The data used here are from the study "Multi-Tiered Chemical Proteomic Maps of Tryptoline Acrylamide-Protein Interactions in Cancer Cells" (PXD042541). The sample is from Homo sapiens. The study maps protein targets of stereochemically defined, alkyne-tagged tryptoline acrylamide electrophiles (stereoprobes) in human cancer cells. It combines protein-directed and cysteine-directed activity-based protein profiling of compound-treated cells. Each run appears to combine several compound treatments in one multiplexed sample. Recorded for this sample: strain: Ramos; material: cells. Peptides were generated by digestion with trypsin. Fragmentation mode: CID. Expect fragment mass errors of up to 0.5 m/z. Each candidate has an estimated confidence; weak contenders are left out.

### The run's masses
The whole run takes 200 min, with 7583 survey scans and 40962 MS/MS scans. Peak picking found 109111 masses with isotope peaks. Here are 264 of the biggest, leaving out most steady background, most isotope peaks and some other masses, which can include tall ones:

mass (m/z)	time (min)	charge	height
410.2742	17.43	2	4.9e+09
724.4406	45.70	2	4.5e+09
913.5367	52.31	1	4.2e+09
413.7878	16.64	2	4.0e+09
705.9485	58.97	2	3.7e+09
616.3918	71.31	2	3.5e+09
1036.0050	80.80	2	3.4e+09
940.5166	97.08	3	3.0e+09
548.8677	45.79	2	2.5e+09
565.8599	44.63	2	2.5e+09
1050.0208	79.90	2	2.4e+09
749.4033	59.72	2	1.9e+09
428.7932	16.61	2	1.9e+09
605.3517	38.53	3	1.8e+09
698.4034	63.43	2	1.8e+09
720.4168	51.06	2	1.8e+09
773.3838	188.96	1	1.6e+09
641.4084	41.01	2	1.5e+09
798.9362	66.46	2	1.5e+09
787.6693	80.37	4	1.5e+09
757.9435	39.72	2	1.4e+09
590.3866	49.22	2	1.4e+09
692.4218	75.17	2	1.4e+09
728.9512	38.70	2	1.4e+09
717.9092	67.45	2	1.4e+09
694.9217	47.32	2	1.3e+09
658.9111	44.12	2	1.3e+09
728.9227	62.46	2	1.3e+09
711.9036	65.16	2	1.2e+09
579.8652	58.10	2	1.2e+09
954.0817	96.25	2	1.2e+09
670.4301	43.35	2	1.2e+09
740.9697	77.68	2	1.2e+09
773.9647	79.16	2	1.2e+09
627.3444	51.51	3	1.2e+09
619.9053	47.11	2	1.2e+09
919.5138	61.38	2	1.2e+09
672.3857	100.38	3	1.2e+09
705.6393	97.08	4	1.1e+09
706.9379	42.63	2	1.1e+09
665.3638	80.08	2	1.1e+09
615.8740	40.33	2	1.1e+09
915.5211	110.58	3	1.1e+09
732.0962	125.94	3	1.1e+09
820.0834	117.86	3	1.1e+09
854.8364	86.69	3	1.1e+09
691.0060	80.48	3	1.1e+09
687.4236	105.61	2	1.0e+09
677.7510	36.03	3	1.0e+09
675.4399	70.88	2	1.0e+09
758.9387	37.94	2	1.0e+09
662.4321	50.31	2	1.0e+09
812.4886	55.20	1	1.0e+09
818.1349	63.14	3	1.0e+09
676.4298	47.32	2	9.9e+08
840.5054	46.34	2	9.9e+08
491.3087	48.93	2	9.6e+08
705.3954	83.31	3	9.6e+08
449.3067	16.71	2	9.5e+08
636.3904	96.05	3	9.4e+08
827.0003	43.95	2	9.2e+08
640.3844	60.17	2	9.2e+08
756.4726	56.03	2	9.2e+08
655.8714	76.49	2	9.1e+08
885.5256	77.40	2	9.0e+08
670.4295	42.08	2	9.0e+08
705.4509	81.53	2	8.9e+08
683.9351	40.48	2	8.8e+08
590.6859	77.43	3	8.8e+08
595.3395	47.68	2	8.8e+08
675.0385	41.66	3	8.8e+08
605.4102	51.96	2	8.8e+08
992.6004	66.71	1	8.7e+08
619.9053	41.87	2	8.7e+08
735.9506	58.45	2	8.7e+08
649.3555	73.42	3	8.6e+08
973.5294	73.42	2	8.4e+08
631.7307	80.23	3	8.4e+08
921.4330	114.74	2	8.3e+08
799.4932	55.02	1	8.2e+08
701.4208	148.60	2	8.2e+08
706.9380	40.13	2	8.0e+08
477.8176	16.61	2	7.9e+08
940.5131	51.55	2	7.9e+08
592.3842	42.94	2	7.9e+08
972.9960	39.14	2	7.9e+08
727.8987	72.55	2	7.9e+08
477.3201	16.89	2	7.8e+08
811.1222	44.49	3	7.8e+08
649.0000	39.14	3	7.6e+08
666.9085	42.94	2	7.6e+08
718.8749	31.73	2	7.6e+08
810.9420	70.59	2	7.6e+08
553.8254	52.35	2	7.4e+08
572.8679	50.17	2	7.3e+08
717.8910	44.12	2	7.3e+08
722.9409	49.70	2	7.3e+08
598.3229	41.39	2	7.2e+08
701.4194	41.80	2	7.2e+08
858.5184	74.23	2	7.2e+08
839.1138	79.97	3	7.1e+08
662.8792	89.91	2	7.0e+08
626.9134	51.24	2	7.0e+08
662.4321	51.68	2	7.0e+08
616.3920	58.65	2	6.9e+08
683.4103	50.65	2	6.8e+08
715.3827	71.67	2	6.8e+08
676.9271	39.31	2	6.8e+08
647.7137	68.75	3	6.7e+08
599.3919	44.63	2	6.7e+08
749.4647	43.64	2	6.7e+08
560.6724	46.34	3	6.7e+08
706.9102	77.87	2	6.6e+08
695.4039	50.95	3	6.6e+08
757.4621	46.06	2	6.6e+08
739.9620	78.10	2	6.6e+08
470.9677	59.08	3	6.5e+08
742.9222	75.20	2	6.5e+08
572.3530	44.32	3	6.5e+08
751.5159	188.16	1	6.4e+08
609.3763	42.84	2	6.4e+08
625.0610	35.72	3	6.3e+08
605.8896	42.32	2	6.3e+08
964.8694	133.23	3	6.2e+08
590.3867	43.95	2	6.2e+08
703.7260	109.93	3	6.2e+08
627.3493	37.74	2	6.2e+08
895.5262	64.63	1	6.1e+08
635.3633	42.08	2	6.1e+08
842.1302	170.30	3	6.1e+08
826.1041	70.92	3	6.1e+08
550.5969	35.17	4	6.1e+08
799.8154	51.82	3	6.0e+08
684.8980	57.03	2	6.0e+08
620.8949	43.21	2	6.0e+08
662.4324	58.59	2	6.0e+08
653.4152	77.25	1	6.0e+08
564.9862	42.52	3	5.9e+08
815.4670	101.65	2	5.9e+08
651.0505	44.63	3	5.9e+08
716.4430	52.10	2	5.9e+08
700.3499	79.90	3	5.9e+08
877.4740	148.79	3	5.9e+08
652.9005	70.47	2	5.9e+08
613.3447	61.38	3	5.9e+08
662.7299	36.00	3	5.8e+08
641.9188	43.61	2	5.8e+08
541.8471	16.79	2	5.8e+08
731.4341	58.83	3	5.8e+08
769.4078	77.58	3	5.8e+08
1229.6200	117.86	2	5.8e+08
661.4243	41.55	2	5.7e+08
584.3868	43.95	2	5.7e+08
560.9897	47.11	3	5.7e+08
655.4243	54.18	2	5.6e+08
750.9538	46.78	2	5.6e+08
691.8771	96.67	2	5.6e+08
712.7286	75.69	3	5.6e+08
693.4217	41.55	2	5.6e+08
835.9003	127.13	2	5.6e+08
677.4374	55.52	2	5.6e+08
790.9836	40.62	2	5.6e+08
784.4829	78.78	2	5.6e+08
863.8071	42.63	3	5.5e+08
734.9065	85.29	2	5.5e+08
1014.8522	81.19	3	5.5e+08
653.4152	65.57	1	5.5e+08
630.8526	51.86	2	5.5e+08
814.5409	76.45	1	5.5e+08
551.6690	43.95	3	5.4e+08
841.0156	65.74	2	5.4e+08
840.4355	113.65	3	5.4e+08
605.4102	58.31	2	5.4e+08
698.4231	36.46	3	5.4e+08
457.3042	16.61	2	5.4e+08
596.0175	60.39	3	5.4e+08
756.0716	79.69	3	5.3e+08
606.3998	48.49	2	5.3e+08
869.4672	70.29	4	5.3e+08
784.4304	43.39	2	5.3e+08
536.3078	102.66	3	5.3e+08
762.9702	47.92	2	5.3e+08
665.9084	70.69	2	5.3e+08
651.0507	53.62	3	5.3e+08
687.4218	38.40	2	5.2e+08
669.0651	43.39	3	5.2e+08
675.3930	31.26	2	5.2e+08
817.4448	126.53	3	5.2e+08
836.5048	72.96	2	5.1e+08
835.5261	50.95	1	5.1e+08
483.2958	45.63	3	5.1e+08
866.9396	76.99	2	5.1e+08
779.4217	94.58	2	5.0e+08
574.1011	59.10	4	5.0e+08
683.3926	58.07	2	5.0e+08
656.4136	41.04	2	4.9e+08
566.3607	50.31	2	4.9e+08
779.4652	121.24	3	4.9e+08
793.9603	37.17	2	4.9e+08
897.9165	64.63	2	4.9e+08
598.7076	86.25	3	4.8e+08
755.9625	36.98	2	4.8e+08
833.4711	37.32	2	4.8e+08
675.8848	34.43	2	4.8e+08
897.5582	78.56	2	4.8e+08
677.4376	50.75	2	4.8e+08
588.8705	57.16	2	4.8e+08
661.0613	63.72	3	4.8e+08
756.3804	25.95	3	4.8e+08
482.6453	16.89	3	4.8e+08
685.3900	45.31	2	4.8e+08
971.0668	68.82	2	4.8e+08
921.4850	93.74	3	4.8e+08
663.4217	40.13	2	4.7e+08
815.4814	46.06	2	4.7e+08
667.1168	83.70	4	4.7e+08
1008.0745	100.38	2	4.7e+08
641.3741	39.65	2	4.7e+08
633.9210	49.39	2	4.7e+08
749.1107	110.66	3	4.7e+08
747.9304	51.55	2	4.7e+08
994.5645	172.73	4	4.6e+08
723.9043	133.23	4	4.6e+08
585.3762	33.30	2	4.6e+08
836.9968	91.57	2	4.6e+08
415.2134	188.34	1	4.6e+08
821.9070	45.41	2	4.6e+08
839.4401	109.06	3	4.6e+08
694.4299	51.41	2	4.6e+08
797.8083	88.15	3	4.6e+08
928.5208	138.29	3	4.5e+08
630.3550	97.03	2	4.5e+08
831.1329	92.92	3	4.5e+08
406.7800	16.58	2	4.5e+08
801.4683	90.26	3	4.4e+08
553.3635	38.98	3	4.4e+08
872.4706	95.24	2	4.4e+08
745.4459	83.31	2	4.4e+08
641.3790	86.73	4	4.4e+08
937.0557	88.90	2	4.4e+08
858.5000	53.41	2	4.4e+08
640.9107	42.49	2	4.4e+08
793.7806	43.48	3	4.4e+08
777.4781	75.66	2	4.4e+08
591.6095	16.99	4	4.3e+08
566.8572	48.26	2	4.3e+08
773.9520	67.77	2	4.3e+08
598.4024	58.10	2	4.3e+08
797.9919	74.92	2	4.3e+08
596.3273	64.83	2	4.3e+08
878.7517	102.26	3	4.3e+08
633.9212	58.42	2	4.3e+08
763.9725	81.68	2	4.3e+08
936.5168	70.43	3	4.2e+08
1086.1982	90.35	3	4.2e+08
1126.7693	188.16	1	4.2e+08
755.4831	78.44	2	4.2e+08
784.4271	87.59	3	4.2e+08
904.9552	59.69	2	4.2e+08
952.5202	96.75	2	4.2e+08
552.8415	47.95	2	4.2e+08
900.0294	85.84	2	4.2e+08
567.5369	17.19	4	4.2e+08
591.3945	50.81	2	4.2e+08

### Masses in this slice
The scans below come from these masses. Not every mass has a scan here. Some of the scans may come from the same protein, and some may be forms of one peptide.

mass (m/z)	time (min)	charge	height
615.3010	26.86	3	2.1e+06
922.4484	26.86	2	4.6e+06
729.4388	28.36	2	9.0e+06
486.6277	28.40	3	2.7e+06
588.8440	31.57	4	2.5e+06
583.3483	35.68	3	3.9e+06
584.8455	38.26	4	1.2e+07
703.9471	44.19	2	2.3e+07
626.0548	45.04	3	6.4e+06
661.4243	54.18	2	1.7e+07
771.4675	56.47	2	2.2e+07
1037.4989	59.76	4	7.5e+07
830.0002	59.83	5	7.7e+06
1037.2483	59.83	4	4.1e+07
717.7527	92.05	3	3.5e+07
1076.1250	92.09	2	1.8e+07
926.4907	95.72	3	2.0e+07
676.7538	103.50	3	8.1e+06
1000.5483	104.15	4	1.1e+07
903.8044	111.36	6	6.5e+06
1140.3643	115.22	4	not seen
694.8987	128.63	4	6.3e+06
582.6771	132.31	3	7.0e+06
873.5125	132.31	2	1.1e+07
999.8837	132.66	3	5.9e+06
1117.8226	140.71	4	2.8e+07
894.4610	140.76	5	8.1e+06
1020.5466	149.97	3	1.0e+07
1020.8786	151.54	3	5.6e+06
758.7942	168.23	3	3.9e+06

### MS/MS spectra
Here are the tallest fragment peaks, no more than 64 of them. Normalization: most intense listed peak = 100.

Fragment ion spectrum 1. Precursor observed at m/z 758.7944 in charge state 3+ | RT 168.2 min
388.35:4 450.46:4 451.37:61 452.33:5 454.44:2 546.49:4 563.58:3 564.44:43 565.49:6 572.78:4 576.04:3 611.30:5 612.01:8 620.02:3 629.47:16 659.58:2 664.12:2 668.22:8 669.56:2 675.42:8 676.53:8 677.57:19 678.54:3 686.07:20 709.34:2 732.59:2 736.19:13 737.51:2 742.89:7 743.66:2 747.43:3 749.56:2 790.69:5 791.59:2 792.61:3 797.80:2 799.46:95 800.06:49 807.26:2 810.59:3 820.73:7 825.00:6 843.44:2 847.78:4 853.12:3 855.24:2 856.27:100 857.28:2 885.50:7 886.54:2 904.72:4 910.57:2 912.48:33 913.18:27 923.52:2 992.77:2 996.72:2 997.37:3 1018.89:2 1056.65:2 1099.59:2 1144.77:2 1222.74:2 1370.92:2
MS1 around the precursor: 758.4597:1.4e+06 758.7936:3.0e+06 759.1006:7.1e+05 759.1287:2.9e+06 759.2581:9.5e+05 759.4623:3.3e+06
Ions assigned: y1 at 451.37, y1+i at 452.33, y2-H2O at 546.49, y2 at 564.44, y2+i at 565.49, b8(2+) at 572.78, b9(2+) at 629.47, b4 at 675.42, y3 at 677.57, y3+i at 678.54, b10(2+) or y9-H2O(2+) at 686.07, y4 at 790.69, b12(2+) at 799.46, b13(2+) at 856.27, y5 at 904.72, b14(2+) at 912.48
Plausible peptides:
  [TMTpro]-AAEVPNEELINLLLK[TMTpro] (0.99)
From: Intermembrane lipid transfer protein VPS13C (VPS13C, Q709C8)

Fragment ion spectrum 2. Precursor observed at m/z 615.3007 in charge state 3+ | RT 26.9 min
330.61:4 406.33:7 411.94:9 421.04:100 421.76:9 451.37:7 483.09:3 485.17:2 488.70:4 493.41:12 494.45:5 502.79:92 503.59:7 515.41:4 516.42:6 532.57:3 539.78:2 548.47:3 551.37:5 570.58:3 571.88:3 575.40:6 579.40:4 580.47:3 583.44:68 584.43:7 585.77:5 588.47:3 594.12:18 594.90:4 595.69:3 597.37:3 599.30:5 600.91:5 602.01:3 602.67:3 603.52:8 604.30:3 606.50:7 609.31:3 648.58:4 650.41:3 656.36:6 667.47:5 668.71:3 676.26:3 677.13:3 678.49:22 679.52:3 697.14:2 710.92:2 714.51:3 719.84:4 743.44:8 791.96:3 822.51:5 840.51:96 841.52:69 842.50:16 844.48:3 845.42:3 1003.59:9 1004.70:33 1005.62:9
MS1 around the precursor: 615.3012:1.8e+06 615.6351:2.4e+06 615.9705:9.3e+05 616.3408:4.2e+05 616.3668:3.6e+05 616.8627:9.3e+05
Ions assigned: y4 at 406.33, y8-H2O(2+) at 411.94, y8(2+) at 421.04, y5 at 493.41, y5+i at 494.45, y6 at 656.36, b4 at 678.49, b4+i at 679.52, y7 at 743.44, y8 at 840.51, y9 at 1003.59, b6 at 1004.70, b6+i at 1005.62
Plausible peptides:
  [TMTpro]-GTSQYYPSYSGSSR (0.99)
From: Transcription factor E2-alpha (TCF3, P15923)

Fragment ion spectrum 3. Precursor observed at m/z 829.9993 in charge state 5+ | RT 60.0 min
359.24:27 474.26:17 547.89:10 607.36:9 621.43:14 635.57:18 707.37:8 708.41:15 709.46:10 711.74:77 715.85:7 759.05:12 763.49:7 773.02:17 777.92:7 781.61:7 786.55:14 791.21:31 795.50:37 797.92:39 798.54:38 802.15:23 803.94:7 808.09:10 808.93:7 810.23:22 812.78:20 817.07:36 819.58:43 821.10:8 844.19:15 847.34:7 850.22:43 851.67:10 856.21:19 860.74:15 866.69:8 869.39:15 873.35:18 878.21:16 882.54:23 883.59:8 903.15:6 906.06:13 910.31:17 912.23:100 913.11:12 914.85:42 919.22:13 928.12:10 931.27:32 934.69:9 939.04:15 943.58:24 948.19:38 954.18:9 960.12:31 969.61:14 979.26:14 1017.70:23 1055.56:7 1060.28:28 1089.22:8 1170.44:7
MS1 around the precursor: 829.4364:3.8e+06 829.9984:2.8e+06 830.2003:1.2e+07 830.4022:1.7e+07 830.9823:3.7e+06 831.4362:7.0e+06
Ions assigned: y3 at 359.24, y4 at 474.26, y5 at 621.43, y12(2+) at 635.57, y14(2+) at 707.37, y6 at 708.41, b19(3+) at 711.74, b14(2+) at 781.61, y7 at 795.50, b22(3+) at 802.15, b15(2+) at 810.23, b23(3+) at 821.10, b24(3+) at 850.22, b16(2+) at 866.69, y8 at 882.54, y8+i at 883.59, b25(3+) at 912.23, b17(2+) or b26(3+) at 931.27, y9 at 969.61, b31(3+) at 1089.22
Plausible peptides:
  [TMTpro]-GRPASLAGAQFGGSGLEDRPSSGSWGSGDQSSSSFDPSR (0.99)
From: Transcription factor E2-alpha (TCF3, P15923)

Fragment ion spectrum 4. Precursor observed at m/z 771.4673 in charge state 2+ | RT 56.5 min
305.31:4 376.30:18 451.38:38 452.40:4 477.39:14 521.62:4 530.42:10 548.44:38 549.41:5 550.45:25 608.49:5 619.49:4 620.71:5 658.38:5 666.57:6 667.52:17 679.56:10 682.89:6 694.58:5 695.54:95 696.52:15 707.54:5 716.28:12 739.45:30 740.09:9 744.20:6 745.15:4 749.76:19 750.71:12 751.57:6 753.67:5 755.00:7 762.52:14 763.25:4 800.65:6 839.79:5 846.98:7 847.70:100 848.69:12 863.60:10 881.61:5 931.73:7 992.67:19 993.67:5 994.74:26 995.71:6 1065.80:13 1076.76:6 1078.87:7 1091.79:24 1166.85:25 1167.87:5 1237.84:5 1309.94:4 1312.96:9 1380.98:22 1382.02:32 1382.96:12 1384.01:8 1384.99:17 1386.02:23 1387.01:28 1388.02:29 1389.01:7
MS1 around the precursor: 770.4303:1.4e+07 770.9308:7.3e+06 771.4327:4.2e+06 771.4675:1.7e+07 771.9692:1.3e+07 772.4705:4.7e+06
Ions assigned: b1 at 376.30, y1 at 451.38, y1+i at 452.40, b2 at 477.39, b3-H2O at 530.42, b3 at 548.44, b3+i at 549.41, y2 at 550.45, a4 at 667.52, y3 at 679.56, b4 at 695.54, b4+i at 696.52, precursor-H2O(2+) at 762.52, y5 at 847.70, y5+i at 848.69, b6 at 863.60, b7 at 992.67, b7+i at 993.67, y6 at 994.74, y6+i at 995.71, y7 at 1065.80, b8 at 1091.79, y8 at 1166.85, y8+i at 1167.87
Plausible peptides:
  [TMTpro]-ATAFPAEVK[TMTpro] (0.99)
From: Dedicator of cytokinesis protein 11 (DOCK11, Q5JSL3)

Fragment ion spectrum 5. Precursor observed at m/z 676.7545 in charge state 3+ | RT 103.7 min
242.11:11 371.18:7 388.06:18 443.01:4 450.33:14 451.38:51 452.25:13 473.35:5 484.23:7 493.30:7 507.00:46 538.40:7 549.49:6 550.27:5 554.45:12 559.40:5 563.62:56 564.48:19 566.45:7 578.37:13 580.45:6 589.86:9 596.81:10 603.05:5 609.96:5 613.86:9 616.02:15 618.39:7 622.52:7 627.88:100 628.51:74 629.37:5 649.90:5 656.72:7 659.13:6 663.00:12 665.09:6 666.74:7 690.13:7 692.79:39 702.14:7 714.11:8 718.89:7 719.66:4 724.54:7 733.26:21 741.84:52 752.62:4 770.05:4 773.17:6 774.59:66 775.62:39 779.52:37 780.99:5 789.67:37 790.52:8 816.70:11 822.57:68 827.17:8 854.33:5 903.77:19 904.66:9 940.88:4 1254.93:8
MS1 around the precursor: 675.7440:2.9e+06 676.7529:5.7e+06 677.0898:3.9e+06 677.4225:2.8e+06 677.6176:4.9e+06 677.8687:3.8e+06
Ions assigned: y4(2+) at 388.06, b6(2+) at 450.33, y1 at 451.38, y1+i at 452.25, b7(2+) at 507.00, b8-H2O(2+) at 554.45, b8(2+) at 563.62, b9(2+) at 627.88, b11(2+) at 733.26, b5-H2O at 752.62, y4 at 774.59, y4+i at 775.62, b12(2+) at 789.67, y12(2+) at 827.17, y5 at 903.77, y5+i at 904.66, b9 at 1254.93
Plausible peptides:
  [TMTpro]-AGHSLELIEPLIK[TMTpro] (0.99)
From: Vitamin D3 receptor (VDR, P11473)

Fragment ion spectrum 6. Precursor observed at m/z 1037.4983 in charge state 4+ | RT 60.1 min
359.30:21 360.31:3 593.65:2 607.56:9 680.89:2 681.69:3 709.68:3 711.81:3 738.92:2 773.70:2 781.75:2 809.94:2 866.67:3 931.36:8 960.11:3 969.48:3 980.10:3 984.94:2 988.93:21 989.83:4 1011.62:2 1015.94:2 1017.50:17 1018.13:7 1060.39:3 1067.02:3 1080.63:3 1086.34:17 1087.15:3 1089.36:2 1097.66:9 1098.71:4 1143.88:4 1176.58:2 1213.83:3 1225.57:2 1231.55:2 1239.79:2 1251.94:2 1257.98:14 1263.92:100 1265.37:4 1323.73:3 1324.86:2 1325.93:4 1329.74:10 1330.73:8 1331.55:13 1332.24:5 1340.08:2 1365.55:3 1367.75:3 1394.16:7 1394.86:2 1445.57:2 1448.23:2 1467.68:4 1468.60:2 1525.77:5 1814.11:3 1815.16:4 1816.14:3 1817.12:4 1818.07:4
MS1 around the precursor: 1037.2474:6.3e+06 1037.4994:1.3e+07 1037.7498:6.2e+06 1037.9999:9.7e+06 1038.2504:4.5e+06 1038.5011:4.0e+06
Ions assigned: y3 at 359.30, y3+i at 360.31, b10(2+) at 607.56, b11(2+) at 680.89, b16(2+) at 866.67, y9 at 969.48, b18(2+) at 988.93, b29(3+) at 1017.50, y21(2+) at 1086.34, y10 at 1097.66, y10+i at 1098.71, b10 at 1213.83, y37(2+) at 1815.16
Plausible peptides:
  [TMTpro]-GRPASLAGAQFGGSGLEDRPSSGSWGSGDQSSSSFDPSR with an M+1 precursor (0.40)
  [TMTpro]-GRPASLAGAQFGGSGLEDR[Deamidated]PSSGSWGSGDQSSSSFDPSR (0.30)
The extra dalton could be deamidation or an isotope peak.
From: Transcription factor E2-alpha (TCF3, P15923), if the peptide is right

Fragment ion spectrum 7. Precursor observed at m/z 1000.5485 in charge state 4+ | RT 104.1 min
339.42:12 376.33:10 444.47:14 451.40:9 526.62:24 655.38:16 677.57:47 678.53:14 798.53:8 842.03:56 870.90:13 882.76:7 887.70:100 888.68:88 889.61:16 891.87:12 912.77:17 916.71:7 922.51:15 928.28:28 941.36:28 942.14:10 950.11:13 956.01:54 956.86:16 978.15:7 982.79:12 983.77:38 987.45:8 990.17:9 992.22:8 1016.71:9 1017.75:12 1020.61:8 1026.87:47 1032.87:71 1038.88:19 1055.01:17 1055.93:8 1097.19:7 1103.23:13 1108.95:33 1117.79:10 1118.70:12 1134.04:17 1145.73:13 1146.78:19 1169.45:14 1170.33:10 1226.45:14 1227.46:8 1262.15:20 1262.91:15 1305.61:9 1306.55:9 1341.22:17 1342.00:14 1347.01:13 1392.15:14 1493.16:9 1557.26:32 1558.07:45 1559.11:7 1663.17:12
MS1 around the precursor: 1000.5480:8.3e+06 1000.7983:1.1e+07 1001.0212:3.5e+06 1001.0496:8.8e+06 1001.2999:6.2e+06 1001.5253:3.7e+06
Ions assigned: y3(2+) at 339.42, a1 at 376.33, y5(2+) at 444.47, y1 at 451.40, b5(2+) at 526.62, y3 at 677.57, y3+i at 678.53, b11(2+) at 798.53, y5 at 887.70, b13(2+) at 891.87, b14(2+) at 941.36, y6 at 1016.71, b16(2+) at 1055.01, y7 at 1117.79, b18(2+) at 1134.04, b19(2+) at 1169.45, b20(2+) at 1226.45, b21(2+) at 1262.15, b27(2+) at 1557.26
Plausible peptides:
  [TMTpro]-VGGTK[TMTpro]PAGGDFGEVLNSAANASATTTEPLPEK[TMTpro] (0.90)
From: Tumor protein D52 (TPD52, P55327)

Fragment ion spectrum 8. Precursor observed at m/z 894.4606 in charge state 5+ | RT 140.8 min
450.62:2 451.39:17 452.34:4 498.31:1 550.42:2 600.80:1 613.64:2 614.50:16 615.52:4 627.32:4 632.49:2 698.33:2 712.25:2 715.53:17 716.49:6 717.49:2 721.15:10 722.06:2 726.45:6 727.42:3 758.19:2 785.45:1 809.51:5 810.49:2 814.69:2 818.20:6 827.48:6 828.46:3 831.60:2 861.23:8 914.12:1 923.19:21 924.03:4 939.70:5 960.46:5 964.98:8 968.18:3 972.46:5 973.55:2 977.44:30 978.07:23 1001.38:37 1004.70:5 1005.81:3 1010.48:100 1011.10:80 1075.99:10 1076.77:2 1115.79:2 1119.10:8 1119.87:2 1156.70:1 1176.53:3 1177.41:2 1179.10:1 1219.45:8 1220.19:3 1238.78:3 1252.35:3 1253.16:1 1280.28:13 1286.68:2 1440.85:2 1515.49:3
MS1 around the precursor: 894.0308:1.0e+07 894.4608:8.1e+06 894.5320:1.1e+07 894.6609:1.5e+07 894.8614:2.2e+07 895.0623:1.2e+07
Ions assigned: y1 at 451.39, y1+i at 452.34, y2 at 614.50, y2+i at 615.52, y3 at 715.53, y3+i at 716.49, y10(2+) at 721.15, y4 at 814.69, b22(3+) at 861.23, b24(3+) at 923.19, b25(3+) at 977.44, b26(3+) at 1010.48, b18(2+) or b28(3+) at 1075.99, y7 at 1115.79, b19(2+) at 1119.10
Plausible peptides:
  [TMTpro]-GHGFITPADGGPDIFLHISDVEGEYVPVEGDEVTYK[TMTpro] (0.90)
From: Calcium-regulated heat-stable protein 1 (CARHSP1, Q9Y2V2)

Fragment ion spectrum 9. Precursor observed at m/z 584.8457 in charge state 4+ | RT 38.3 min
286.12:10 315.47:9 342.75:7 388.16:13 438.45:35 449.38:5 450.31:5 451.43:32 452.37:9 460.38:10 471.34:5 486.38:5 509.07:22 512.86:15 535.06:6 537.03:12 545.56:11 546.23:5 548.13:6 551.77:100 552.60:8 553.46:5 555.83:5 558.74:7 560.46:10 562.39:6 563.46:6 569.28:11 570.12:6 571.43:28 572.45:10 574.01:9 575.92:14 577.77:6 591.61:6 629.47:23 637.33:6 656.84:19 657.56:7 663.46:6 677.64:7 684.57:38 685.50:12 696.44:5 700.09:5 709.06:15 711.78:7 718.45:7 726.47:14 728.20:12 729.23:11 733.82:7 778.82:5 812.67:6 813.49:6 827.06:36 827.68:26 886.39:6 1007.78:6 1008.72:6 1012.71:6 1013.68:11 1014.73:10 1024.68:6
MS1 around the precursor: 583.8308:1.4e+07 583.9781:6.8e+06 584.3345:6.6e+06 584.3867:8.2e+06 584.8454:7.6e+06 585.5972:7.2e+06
Ions assigned: b2(2+) at 286.12, b6(3+) at 438.45, y1 at 451.43, y1+i at 452.37, y6(2+) at 512.86, y9(3+) at 551.77, y2-H2O at 562.39, b2 at 571.43, b2+i at 572.45, b6(2+) at 656.84, b3 at 684.57, b3+i at 685.50, y8(2+) at 778.82, y4 at 812.67, y9(2+) at 827.06, y6 at 1024.68
Plausible peptides:
  [TMTpro]-EHLPVK[TMTpro]PDTMEK[TMTpro] (0.99)
From: Protein DENND6A (DENND6A, Q8IWF6)

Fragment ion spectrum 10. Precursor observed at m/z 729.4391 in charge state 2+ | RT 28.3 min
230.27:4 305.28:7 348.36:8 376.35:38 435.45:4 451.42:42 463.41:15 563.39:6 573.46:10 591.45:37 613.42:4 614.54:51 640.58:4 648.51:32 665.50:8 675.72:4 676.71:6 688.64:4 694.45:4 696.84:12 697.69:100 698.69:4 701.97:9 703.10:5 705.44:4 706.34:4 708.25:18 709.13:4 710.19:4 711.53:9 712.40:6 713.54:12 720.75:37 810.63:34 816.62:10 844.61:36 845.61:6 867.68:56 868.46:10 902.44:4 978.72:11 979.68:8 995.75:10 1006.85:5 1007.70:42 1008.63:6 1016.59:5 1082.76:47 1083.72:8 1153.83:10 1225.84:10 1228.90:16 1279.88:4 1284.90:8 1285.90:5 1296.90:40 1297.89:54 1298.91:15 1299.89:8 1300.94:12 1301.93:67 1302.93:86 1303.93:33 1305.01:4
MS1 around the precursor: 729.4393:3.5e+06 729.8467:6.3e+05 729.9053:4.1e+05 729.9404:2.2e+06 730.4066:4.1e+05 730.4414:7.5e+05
Ions assigned: a1 at 348.36, b1 at 376.35, a2 at 435.45, y1 at 451.42, b2 at 463.41, a3 at 563.39, b3-H2O at 573.46, b3 at 591.45, y2 at 614.54, b4 at 648.51, y3 at 713.54, precursor-H2O(2+) at 720.75, y4 at 810.63, a6 at 816.62, b6 at 844.61, b6+i at 845.61, y5 at 867.68, y6-NH3 at 978.72, y6-NH3+i at 979.68, y6 at 995.75, b7 at 1007.70, b7+i at 1008.63, y7 at 1082.76, y7+i at 1083.72
Plausible peptides:
  [TMTpro]-ASQGPVYK[TMTpro] (0.99)
From: Calcium-regulated heat-stable protein 1 (CARHSP1, Q9Y2V2)

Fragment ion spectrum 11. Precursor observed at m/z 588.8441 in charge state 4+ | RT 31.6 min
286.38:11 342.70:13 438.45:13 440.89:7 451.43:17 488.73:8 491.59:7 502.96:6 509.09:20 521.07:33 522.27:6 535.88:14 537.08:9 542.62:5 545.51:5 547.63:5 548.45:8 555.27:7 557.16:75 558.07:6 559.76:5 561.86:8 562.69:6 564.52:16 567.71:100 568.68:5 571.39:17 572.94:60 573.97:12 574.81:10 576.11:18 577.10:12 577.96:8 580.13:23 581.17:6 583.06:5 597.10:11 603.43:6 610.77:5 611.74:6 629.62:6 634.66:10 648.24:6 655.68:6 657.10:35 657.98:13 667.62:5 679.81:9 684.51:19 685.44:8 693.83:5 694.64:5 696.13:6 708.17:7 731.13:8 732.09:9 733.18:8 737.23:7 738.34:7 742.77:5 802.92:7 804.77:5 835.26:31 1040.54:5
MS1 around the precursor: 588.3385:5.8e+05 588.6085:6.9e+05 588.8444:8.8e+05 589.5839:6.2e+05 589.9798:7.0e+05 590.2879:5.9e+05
Compared with scan 9, this peptide measures about 15.99 Da heavier. Recurring here: that scan's b2, b2(2+), b3, b6(2+), b6(3+) and y1. Moved by the same mass, divided by the ion's charge: that scan's y6 to 1040.54, y6(2+) to 521.07, y9(2+) to 835.26, y9(3+) to 557.16.
Ions assigned: b2(2+) at 286.38, b3(2+) at 342.70, b6(3+) at 438.45, y1 at 451.43, b8(3+) at 509.09, y6(2+) at 521.07, y9(3+) at 557.16, b2 at 571.39, b6(2+) at 657.10, b3 at 684.51, b3+i at 685.44, y7(2+) at 737.23, y9(2+) at 835.26, y6 at 1040.54
Plausible peptides:
  [TMTpro]-EHLPVK[TMTpro]PDTM[Oxidation]EK[TMTpro] (0.99)
From: Protein DENND6A (DENND6A, Q8IWF6)

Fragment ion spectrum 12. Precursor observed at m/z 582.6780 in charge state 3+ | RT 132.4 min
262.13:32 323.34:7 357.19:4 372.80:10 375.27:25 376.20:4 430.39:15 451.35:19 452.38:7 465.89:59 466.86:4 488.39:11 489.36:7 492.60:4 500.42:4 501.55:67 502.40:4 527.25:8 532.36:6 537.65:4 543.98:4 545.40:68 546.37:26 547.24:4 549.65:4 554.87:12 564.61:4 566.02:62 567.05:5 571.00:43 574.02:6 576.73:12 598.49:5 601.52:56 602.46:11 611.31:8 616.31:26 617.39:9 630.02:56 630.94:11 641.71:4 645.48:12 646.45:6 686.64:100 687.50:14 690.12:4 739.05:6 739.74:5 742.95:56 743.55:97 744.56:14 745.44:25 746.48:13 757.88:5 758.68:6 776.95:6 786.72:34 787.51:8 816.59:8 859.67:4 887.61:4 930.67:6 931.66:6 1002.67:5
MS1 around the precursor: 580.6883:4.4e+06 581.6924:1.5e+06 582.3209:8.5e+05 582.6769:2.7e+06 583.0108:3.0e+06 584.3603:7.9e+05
Ions assigned: y2 at 262.13, y3 at 375.27, y3+i at 376.20, b5(2+) at 430.39, y4 at 488.39, b7(2+) at 501.55, b2 at 532.36, y5 at 545.40, y5+i at 546.37, b8(2+) at 566.02, precursor-H2O(3+) at 576.73, y6-H2O at 598.49, b9(2+) at 601.52, y6 at 616.31, y6+i at 617.39, b10(2+) at 630.02, b3 at 645.48, b3+i at 646.45, b11(2+) at 686.64, b12(2+) at 742.95, y7 at 745.44, y7+i at 746.48, b13(2+) at 786.72, y8 at 816.59, b5 at 859.67, y9 at 887.61, b6 at 930.67, y10 at 1002.67
Plausible peptides:
  [TMTpro]-NLLVDAAEAGLLSR (0.99)
From: Synaptotagmin-11 (SYT11, Q9BT88)

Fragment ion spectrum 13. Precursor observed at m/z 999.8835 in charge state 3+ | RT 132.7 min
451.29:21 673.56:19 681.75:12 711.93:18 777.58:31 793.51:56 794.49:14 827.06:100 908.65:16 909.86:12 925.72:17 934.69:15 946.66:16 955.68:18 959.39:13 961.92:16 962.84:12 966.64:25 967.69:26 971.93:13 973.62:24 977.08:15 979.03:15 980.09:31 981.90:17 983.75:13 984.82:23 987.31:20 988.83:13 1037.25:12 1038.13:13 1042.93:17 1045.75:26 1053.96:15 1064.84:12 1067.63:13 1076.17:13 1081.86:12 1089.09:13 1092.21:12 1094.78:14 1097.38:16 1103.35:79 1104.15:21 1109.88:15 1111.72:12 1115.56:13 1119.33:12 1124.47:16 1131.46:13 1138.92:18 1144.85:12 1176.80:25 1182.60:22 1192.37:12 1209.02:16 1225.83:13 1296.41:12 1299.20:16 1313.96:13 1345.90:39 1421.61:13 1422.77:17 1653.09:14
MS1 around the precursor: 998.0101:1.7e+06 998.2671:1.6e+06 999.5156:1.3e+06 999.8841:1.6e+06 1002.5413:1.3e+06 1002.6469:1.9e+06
Ions assigned: y1 at 451.29, y11(2+) at 673.56, b10(2+) at 711.93, b11(2+) at 777.58, y5 at 793.51, y5+i at 794.49, b12(2+) at 827.06, y6 at 908.65, b15(2+) at 967.69, b17(2+) at 1045.75, y8 at 1064.84, b18(2+) at 1103.35, y11 at 1345.90, b10 at 1422.77, b12 at 1653.09
Plausible peptides:
  [TMTpro]-FSRDDVIGEVMVPLAGVDPSTGK[TMTpro] (0.90)
From: Synaptotagmin-11 (SYT11, Q9BT88)

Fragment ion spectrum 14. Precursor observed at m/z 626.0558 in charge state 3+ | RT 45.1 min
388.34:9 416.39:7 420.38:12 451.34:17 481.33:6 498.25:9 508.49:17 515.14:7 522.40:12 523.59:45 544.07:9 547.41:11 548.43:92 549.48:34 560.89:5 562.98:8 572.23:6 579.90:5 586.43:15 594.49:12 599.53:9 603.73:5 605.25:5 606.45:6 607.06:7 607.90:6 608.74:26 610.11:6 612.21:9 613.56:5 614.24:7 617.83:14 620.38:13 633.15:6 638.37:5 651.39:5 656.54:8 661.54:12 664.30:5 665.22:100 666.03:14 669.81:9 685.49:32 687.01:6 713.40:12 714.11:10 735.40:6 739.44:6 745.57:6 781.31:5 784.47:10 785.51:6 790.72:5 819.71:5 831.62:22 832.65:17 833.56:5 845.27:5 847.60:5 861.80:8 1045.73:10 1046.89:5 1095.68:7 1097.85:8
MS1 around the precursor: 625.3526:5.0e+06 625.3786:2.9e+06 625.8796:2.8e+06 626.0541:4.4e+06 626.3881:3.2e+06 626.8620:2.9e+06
Ions assigned: b5(2+) at 416.39, y1 at 451.34, y7(2+) at 523.59, b8(2+) at 544.07, y2 at 548.43, y2+i at 549.48, b9-H2O(2+) at 599.53, b9(2+) at 608.74, precursor-H2O(3+) at 620.38, y3 at 661.54, b10(2+) at 665.22, b11(2+) at 713.40, y8(2+) at 739.44, b5 at 831.62, y5 at 847.60, y7 at 1045.73, y7+i at 1046.89
Plausible peptides:
  IGDLK[TMTpro]PTGEIPK[TMTpro] (0.99)
From: Protein DENND6A (DENND6A, Q8IWF6)

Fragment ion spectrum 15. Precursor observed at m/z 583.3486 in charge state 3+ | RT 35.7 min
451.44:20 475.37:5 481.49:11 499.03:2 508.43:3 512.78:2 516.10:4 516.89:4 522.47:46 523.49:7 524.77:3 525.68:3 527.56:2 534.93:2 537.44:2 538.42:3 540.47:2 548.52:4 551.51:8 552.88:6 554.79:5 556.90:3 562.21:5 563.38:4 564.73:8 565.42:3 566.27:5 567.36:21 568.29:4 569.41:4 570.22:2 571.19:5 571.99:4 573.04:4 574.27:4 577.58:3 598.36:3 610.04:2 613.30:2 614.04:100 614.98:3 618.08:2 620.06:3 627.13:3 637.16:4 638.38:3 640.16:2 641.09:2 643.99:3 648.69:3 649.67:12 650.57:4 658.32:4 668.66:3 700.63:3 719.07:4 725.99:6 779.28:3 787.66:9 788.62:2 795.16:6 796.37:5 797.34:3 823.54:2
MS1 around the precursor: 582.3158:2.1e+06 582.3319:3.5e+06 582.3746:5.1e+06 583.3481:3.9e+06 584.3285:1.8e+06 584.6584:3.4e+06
Ions assigned: y1 at 451.44, b2 at 475.37, y6(2+) at 481.49, y2 at 522.47, y2+i at 523.49, b9(2+) at 614.04, b10(2+) at 649.67, b5 at 787.66, b5+i at 788.62
Plausible peptides:
  [TMTpro]-AVPQSPENVAK[TMTpro] (0.98)
From: Intermembrane lipid transfer protein VPS13C (VPS13C, Q709C8)

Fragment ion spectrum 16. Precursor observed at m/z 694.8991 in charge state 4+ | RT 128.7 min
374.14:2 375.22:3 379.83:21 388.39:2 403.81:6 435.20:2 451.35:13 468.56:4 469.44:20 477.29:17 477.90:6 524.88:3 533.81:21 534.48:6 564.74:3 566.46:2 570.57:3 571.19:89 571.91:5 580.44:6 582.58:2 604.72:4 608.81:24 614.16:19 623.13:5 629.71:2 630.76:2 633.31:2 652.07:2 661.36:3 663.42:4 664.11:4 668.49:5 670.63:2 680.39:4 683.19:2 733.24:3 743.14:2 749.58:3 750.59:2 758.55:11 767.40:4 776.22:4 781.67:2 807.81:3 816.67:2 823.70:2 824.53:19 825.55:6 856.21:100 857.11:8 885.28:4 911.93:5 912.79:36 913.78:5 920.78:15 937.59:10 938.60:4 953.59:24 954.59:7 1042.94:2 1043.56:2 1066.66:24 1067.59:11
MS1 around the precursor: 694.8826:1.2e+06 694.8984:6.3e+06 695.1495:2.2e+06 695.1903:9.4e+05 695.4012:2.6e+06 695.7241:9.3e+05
Ions assigned: y1 at 451.35, b6(2+) at 469.44, y5(2+) at 477.29, b7(2+) at 533.81, y9(3+) at 571.19, y2 at 580.44, y10(3+) at 614.16, b3 at 680.39, b4 at 767.40, b5 at 824.53, b5+i at 825.55, y9(2+) at 856.21, b11(2+) at 912.79, y10(2+) at 920.78, b6 at 937.59, b6+i at 938.60, y5 at 953.59, y5+i at 954.59, b7 at 1066.66, b7+i at 1067.59
Plausible peptides:
  [TMTpro]-LDFSGIEPDIK[TMTpro]PFEEK[TMTpro] (0.99)
From: Dedicator of cytokinesis protein 11 (DOCK11, Q5JSL3)

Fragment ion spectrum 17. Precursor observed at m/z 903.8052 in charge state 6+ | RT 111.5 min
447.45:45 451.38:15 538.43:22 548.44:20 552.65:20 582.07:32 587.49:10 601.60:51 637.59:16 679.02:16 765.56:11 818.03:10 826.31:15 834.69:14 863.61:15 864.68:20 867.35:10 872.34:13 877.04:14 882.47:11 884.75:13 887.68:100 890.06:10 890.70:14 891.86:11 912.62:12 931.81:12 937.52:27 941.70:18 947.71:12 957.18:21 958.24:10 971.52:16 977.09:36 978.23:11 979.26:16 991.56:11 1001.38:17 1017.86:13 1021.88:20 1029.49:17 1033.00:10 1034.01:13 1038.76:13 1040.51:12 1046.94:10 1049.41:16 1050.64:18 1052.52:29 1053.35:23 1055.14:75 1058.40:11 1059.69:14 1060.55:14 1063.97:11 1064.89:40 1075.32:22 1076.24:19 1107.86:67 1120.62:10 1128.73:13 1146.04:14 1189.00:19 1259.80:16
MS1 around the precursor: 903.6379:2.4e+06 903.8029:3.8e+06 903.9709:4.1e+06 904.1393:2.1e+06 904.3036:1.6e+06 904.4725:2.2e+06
Ions assigned: none made
Plausible peptides: not identified

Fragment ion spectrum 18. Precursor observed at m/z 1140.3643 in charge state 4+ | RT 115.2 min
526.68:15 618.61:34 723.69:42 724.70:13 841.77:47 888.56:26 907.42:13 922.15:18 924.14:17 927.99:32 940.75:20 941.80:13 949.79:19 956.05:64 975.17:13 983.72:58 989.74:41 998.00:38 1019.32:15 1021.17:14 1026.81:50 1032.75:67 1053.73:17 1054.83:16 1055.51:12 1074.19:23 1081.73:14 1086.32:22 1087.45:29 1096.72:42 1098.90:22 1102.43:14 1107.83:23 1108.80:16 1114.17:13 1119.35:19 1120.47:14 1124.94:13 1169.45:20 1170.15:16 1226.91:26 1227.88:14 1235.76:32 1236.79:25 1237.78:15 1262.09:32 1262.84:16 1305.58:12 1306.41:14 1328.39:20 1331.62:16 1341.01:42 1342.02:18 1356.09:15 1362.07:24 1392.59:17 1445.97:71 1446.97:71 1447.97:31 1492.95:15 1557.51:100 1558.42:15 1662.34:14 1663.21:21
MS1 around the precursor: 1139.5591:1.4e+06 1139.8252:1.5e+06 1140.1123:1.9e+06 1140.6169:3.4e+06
Ions assigned: b5(2+) at 526.68, y8(2+) at 618.61, y10(2+) at 723.69, y15(2+) at 975.17, b15(2+) at 998.00, b17(2+) at 1098.90, b20(2+) at 1226.91, y8 at 1235.76, y8+i at 1236.79, b21(2+) at 1262.09, b22(2+) at 1305.58, b32(3+) at 1328.39, b23(2+) at 1341.01, b33(3+) at 1362.07, y10 at 1445.97, y10+i at 1446.97, b26(2+) at 1492.95, b27(2+) at 1557.51, b29(2+) at 1662.34
Plausible peptides:
  [TMTpro]-VGGTK[TMTpro]PAGGDFGEVLN[Deamidated]SAANASATTTEPLPEK[TMTpro]TQESL (0.40)
  [TMTpro]-VGGTK[TMTpro]PAGGDFGEVLNSAAN[Deamidated]ASATTTEPLPEK[TMTpro]TQESL (0.25)
The fragments leave the site open.
From: Tumor protein D52 (TPD52, P55327), if the peptide is right

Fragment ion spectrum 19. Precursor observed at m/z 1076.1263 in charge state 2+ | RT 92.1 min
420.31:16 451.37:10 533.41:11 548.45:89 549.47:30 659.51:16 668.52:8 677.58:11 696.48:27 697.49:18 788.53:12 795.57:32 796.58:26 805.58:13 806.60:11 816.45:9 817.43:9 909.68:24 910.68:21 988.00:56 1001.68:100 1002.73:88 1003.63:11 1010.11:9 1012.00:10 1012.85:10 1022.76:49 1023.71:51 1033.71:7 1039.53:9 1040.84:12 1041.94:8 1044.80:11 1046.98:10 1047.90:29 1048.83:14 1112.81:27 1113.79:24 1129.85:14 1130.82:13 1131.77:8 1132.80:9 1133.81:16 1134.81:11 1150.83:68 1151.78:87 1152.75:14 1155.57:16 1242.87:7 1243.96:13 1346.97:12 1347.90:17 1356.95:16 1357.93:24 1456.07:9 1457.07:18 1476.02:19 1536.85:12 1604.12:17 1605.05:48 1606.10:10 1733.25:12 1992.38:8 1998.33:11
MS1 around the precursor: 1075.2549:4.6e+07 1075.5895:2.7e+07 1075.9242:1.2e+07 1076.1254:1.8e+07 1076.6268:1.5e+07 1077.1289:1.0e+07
Ions assigned: b1 at 420.31, y1 at 451.37, b2 at 533.41, y2 at 548.45, y2+i at 549.47, y3-H2O at 659.51, a3 at 668.52, y3 at 677.58, b3 at 696.48, y4-NH3 at 788.53, b4 at 795.57, y4 at 805.58, b5 at 909.68, y6 at 1001.68, b6 at 1022.76, y7-NH3 at 1112.81, y7-NH3+i at 1113.79, y7 at 1129.85, b7-H2O at 1132.80, b7-NH3 at 1133.81, b7-NH3+i at 1134.81, b7 at 1150.83, y8 at 1242.87, b9 at 1346.97, y9 at 1356.95, y10 at 1456.07, b11 at 1604.12
Plausible peptides:
  [TMTpro]-DLYVNIQPVQEPK[TMTpro] (0.99)
From: RNA 3'-terminal phosphate cyclase (RTCA, O00442)

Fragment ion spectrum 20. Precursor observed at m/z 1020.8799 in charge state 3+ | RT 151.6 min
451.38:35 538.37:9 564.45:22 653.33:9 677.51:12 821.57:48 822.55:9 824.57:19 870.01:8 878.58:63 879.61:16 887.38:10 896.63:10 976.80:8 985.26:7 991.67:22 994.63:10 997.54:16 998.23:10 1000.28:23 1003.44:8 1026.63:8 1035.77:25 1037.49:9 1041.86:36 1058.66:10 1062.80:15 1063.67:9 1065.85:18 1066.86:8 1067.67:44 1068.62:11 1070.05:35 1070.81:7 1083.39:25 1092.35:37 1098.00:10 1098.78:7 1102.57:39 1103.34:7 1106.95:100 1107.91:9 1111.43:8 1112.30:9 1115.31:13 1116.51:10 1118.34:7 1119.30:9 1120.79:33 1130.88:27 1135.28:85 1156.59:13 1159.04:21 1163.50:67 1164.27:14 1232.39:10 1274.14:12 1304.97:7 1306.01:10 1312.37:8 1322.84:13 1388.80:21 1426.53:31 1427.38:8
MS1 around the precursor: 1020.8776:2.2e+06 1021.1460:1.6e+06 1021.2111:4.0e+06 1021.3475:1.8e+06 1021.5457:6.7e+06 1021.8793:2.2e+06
Ions assigned: y1 at 451.38, y2 at 538.37, y3 at 653.33, y5 at 821.57, y5+i at 822.55, y14(2+) at 870.01, y6 at 878.58, y6+i at 879.61, b5 at 896.63, y7 at 991.67, y17(2+) at 997.54, b16(2+) at 1000.28, b17-H2O(2+) at 1026.63, b17(2+) at 1035.77, y8 at 1062.80, y8+i at 1063.67, b7 at 1067.67, b7+i at 1068.62, y19(2+) or b18-H2O(2+) at 1083.39, b18(2+) at 1092.35, b19(2+) at 1120.79, b23(2+) at 1306.01, b10 at 1322.84
Plausible peptides:
  [TMTpro]-YLDSLGNPSAN[Deamidated]GLYDLALGPADSK[TMTpro] (0.80)
From: DNA-directed RNA polymerase I subunit RPA1 (POLR1A, O95602), if the peptide is right

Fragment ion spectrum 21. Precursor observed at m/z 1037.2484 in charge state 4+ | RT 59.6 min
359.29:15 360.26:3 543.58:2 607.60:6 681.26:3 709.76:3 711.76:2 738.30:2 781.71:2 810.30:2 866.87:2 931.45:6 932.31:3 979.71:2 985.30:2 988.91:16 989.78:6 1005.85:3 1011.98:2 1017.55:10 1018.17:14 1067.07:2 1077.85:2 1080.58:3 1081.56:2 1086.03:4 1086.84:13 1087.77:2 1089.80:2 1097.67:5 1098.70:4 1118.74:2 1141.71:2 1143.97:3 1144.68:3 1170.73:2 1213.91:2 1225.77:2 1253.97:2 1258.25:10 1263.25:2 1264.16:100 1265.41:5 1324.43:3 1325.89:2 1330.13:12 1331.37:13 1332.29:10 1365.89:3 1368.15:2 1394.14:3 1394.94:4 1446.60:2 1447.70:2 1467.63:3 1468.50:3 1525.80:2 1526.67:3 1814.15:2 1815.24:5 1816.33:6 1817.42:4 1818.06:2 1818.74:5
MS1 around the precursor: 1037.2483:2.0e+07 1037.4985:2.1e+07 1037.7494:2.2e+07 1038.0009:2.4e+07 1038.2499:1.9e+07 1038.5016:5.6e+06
Ions assigned: y3 at 359.29, y3+i at 360.26, b9(2+) at 543.58, b11(2+) at 681.26, b12(2+) at 709.76, b16(2+) at 866.87, b18(2+) at 988.91, b29(3+) at 1017.55, y10-NH3 at 1080.58, y10-NH3+i at 1081.56, y10 at 1097.67, y10+i at 1098.70, y22(2+) at 1143.97, y37(2+) at 1815.24
Plausible peptides:
  [TMTpro]-GRPASLAGAQFGGSGLEDRPSSGSWGSGDQSSSSFDPSR (0.90)
From: Transcription factor E2-alpha (TCF3, P15923)

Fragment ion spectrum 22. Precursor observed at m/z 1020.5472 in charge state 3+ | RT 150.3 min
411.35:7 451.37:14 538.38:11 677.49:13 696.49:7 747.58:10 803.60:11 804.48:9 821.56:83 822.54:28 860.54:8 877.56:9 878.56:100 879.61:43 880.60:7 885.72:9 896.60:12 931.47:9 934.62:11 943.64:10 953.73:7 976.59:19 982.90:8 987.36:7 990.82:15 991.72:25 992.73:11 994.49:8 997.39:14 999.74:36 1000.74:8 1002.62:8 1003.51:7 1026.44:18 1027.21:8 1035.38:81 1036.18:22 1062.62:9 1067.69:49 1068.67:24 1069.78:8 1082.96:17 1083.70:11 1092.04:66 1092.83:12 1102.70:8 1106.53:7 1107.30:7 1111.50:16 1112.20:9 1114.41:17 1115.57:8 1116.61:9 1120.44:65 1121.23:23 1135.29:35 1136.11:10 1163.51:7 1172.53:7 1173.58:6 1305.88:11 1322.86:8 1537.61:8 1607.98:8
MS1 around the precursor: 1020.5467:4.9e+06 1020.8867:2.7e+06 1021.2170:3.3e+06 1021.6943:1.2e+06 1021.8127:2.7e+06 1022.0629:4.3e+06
Ions assigned: y5(2+) at 411.35, y1 at 451.37, y2 at 538.38, b3 at 696.49, b12(2+) at 747.58, y13-H2O(2+) or y5-H2O at 803.60, y5 at 821.56, y5+i at 822.54, y6 at 878.56, y6+i at 879.61, b14(2+) at 885.72, b5 at 896.60, b6 at 953.73, b16-H2O(2+) at 990.82, y7 at 991.72, y7+i at 992.73, y17(2+) at 997.39, b16(2+) at 999.74, b17(2+) at 1035.38, y8 at 1062.62, b7 at 1067.69, b7+i at 1068.67, y19(2+) or b18-H2O(2+) at 1082.96, b18(2+) at 1092.04, b19(2+) at 1120.44, b10 at 1322.86
Plausible peptides:
  [TMTpro]-YLDSLGNPSANGLYDLALGPADSK[TMTpro] (0.90)
From: DNA-directed RNA polymerase I subunit RPA1 (POLR1A, O95602)

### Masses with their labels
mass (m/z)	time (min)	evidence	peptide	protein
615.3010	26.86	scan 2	[TMTpro]-GTSQYYPSYSGSSR	TCF3
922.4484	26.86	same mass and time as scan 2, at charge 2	[TMTpro]-GTSQYYPSYSGSSR	TCF3
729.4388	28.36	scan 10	[TMTpro]-ASQGPVYK[TMTpro]	CARHSP1
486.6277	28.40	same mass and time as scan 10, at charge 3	[TMTpro]-ASQGPVYK[TMTpro]	CARHSP1
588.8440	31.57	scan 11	[TMTpro]-EHLPVK[TMTpro]PDTM[Oxidation]EK[TMTpro]	DENND6A
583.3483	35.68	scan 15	[TMTpro]-AVPQSPENVAK[TMTpro]	VPS13C
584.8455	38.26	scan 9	[TMTpro]-EHLPVK[TMTpro]PDTMEK[TMTpro]	DENND6A
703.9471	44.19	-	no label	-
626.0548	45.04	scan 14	IGDLK[TMTpro]PTGEIPK[TMTpro]	DENND6A
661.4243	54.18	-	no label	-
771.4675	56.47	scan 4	[TMTpro]-ATAFPAEVK[TMTpro]	DOCK11
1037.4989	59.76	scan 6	[TMTpro]-GRPASLAGAQFGGSGLEDRPSSGSWGSGDQSSSSFDPSR with an M+1 precursor (only a guess)	TCF3, if the peptide is right
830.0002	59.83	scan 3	[TMTpro]-GRPASLAGAQFGGSGLEDRPSSGSWGSGDQSSSSFDPSR	TCF3
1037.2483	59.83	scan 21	[TMTpro]-GRPASLAGAQFGGSGLEDRPSSGSWGSGDQSSSSFDPSR	TCF3
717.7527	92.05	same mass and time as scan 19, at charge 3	[TMTpro]-DLYVNIQPVQEPK[TMTpro]	RTCA
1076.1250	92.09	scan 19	[TMTpro]-DLYVNIQPVQEPK[TMTpro]	RTCA
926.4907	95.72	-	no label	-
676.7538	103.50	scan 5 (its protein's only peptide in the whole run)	[TMTpro]-AGHSLELIEPLIK[TMTpro]	VDR (rests on one peptide)
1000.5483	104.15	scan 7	[TMTpro]-VGGTK[TMTpro]PAGGDFGEVLNSAANASATTTEPLPEK[TMTpro]	TPD52
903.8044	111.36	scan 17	no label	-
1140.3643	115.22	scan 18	[TMTpro]-VGGTK[TMTpro]PAGGDFGEVLN[Deamidated]SAANASATTTEPLPEK[TMTpro]TQESL (only a guess)	TPD52, if the peptide is right
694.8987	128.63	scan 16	[TMTpro]-LDFSGIEPDIK[TMTpro]PFEEK[TMTpro]	DOCK11
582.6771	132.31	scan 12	[TMTpro]-NLLVDAAEAGLLSR	SYT11
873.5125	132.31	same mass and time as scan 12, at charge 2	[TMTpro]-NLLVDAAEAGLLSR	SYT11
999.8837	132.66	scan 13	[TMTpro]-FSRDDVIGEVMVPLAGVDPSTGK[TMTpro]	SYT11
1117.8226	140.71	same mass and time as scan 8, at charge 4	[TMTpro]-GHGFITPADGGPDIFLHISDVEGEYVPVEGDEVTYK[TMTpro]	CARHSP1
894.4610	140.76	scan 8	[TMTpro]-GHGFITPADGGPDIFLHISDVEGEYVPVEGDEVTYK[TMTpro]	CARHSP1
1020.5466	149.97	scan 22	[TMTpro]-YLDSLGNPSANGLYDLALGPADSK[TMTpro]	POLR1A
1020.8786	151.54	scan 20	[TMTpro]-YLDSLGNPSAN[Deamidated]GLYDLALGPADSK[TMTpro] (uncertain)	POLR1A, if the peptide is right
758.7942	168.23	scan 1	[TMTpro]-AAEVPNEELINLLLK[TMTpro]	VPS13C

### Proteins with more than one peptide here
- Scans 1 and 15: 2 peptides of Intermembrane lipid transfer protein VPS13C (VPS13C, Q709C8). These scans cover residues 900-914 and 2067-2077 of its 3753 residues.
- Scans 2, 3 and 21: 2 peptides of Transcription factor E2-alpha (TCF3, P15923). These scans cover residues 35-73 and 145-158 of its 654 residues. Scan 6 may belong here too.
- Scans 4 and 16: 2 peptides of Dedicator of cytokinesis protein 11 (DOCK11, Q5JSL3). These scans cover residues 347-362 and 1566-1574 of its 2073 residues.
- Scans 8 and 10: 2 peptides of Calcium-regulated heat-stable protein 1 (CARHSP1, Q9Y2V2). These scans cover residues 57-64 and 75-110 of its 147 residues.
- Scans 9, 11 and 14: 2 peptides of Protein DENND6A (DENND6A, Q8IWF6). These scans cover residues 371-382 and 571-582 of its 608 residues.
- Scans 12 and 13: 2 peptides of Synaptotagmin-11 (SYT11, Q9BT88). These scans cover residues 93-106 and 252-274 of its 431 residues.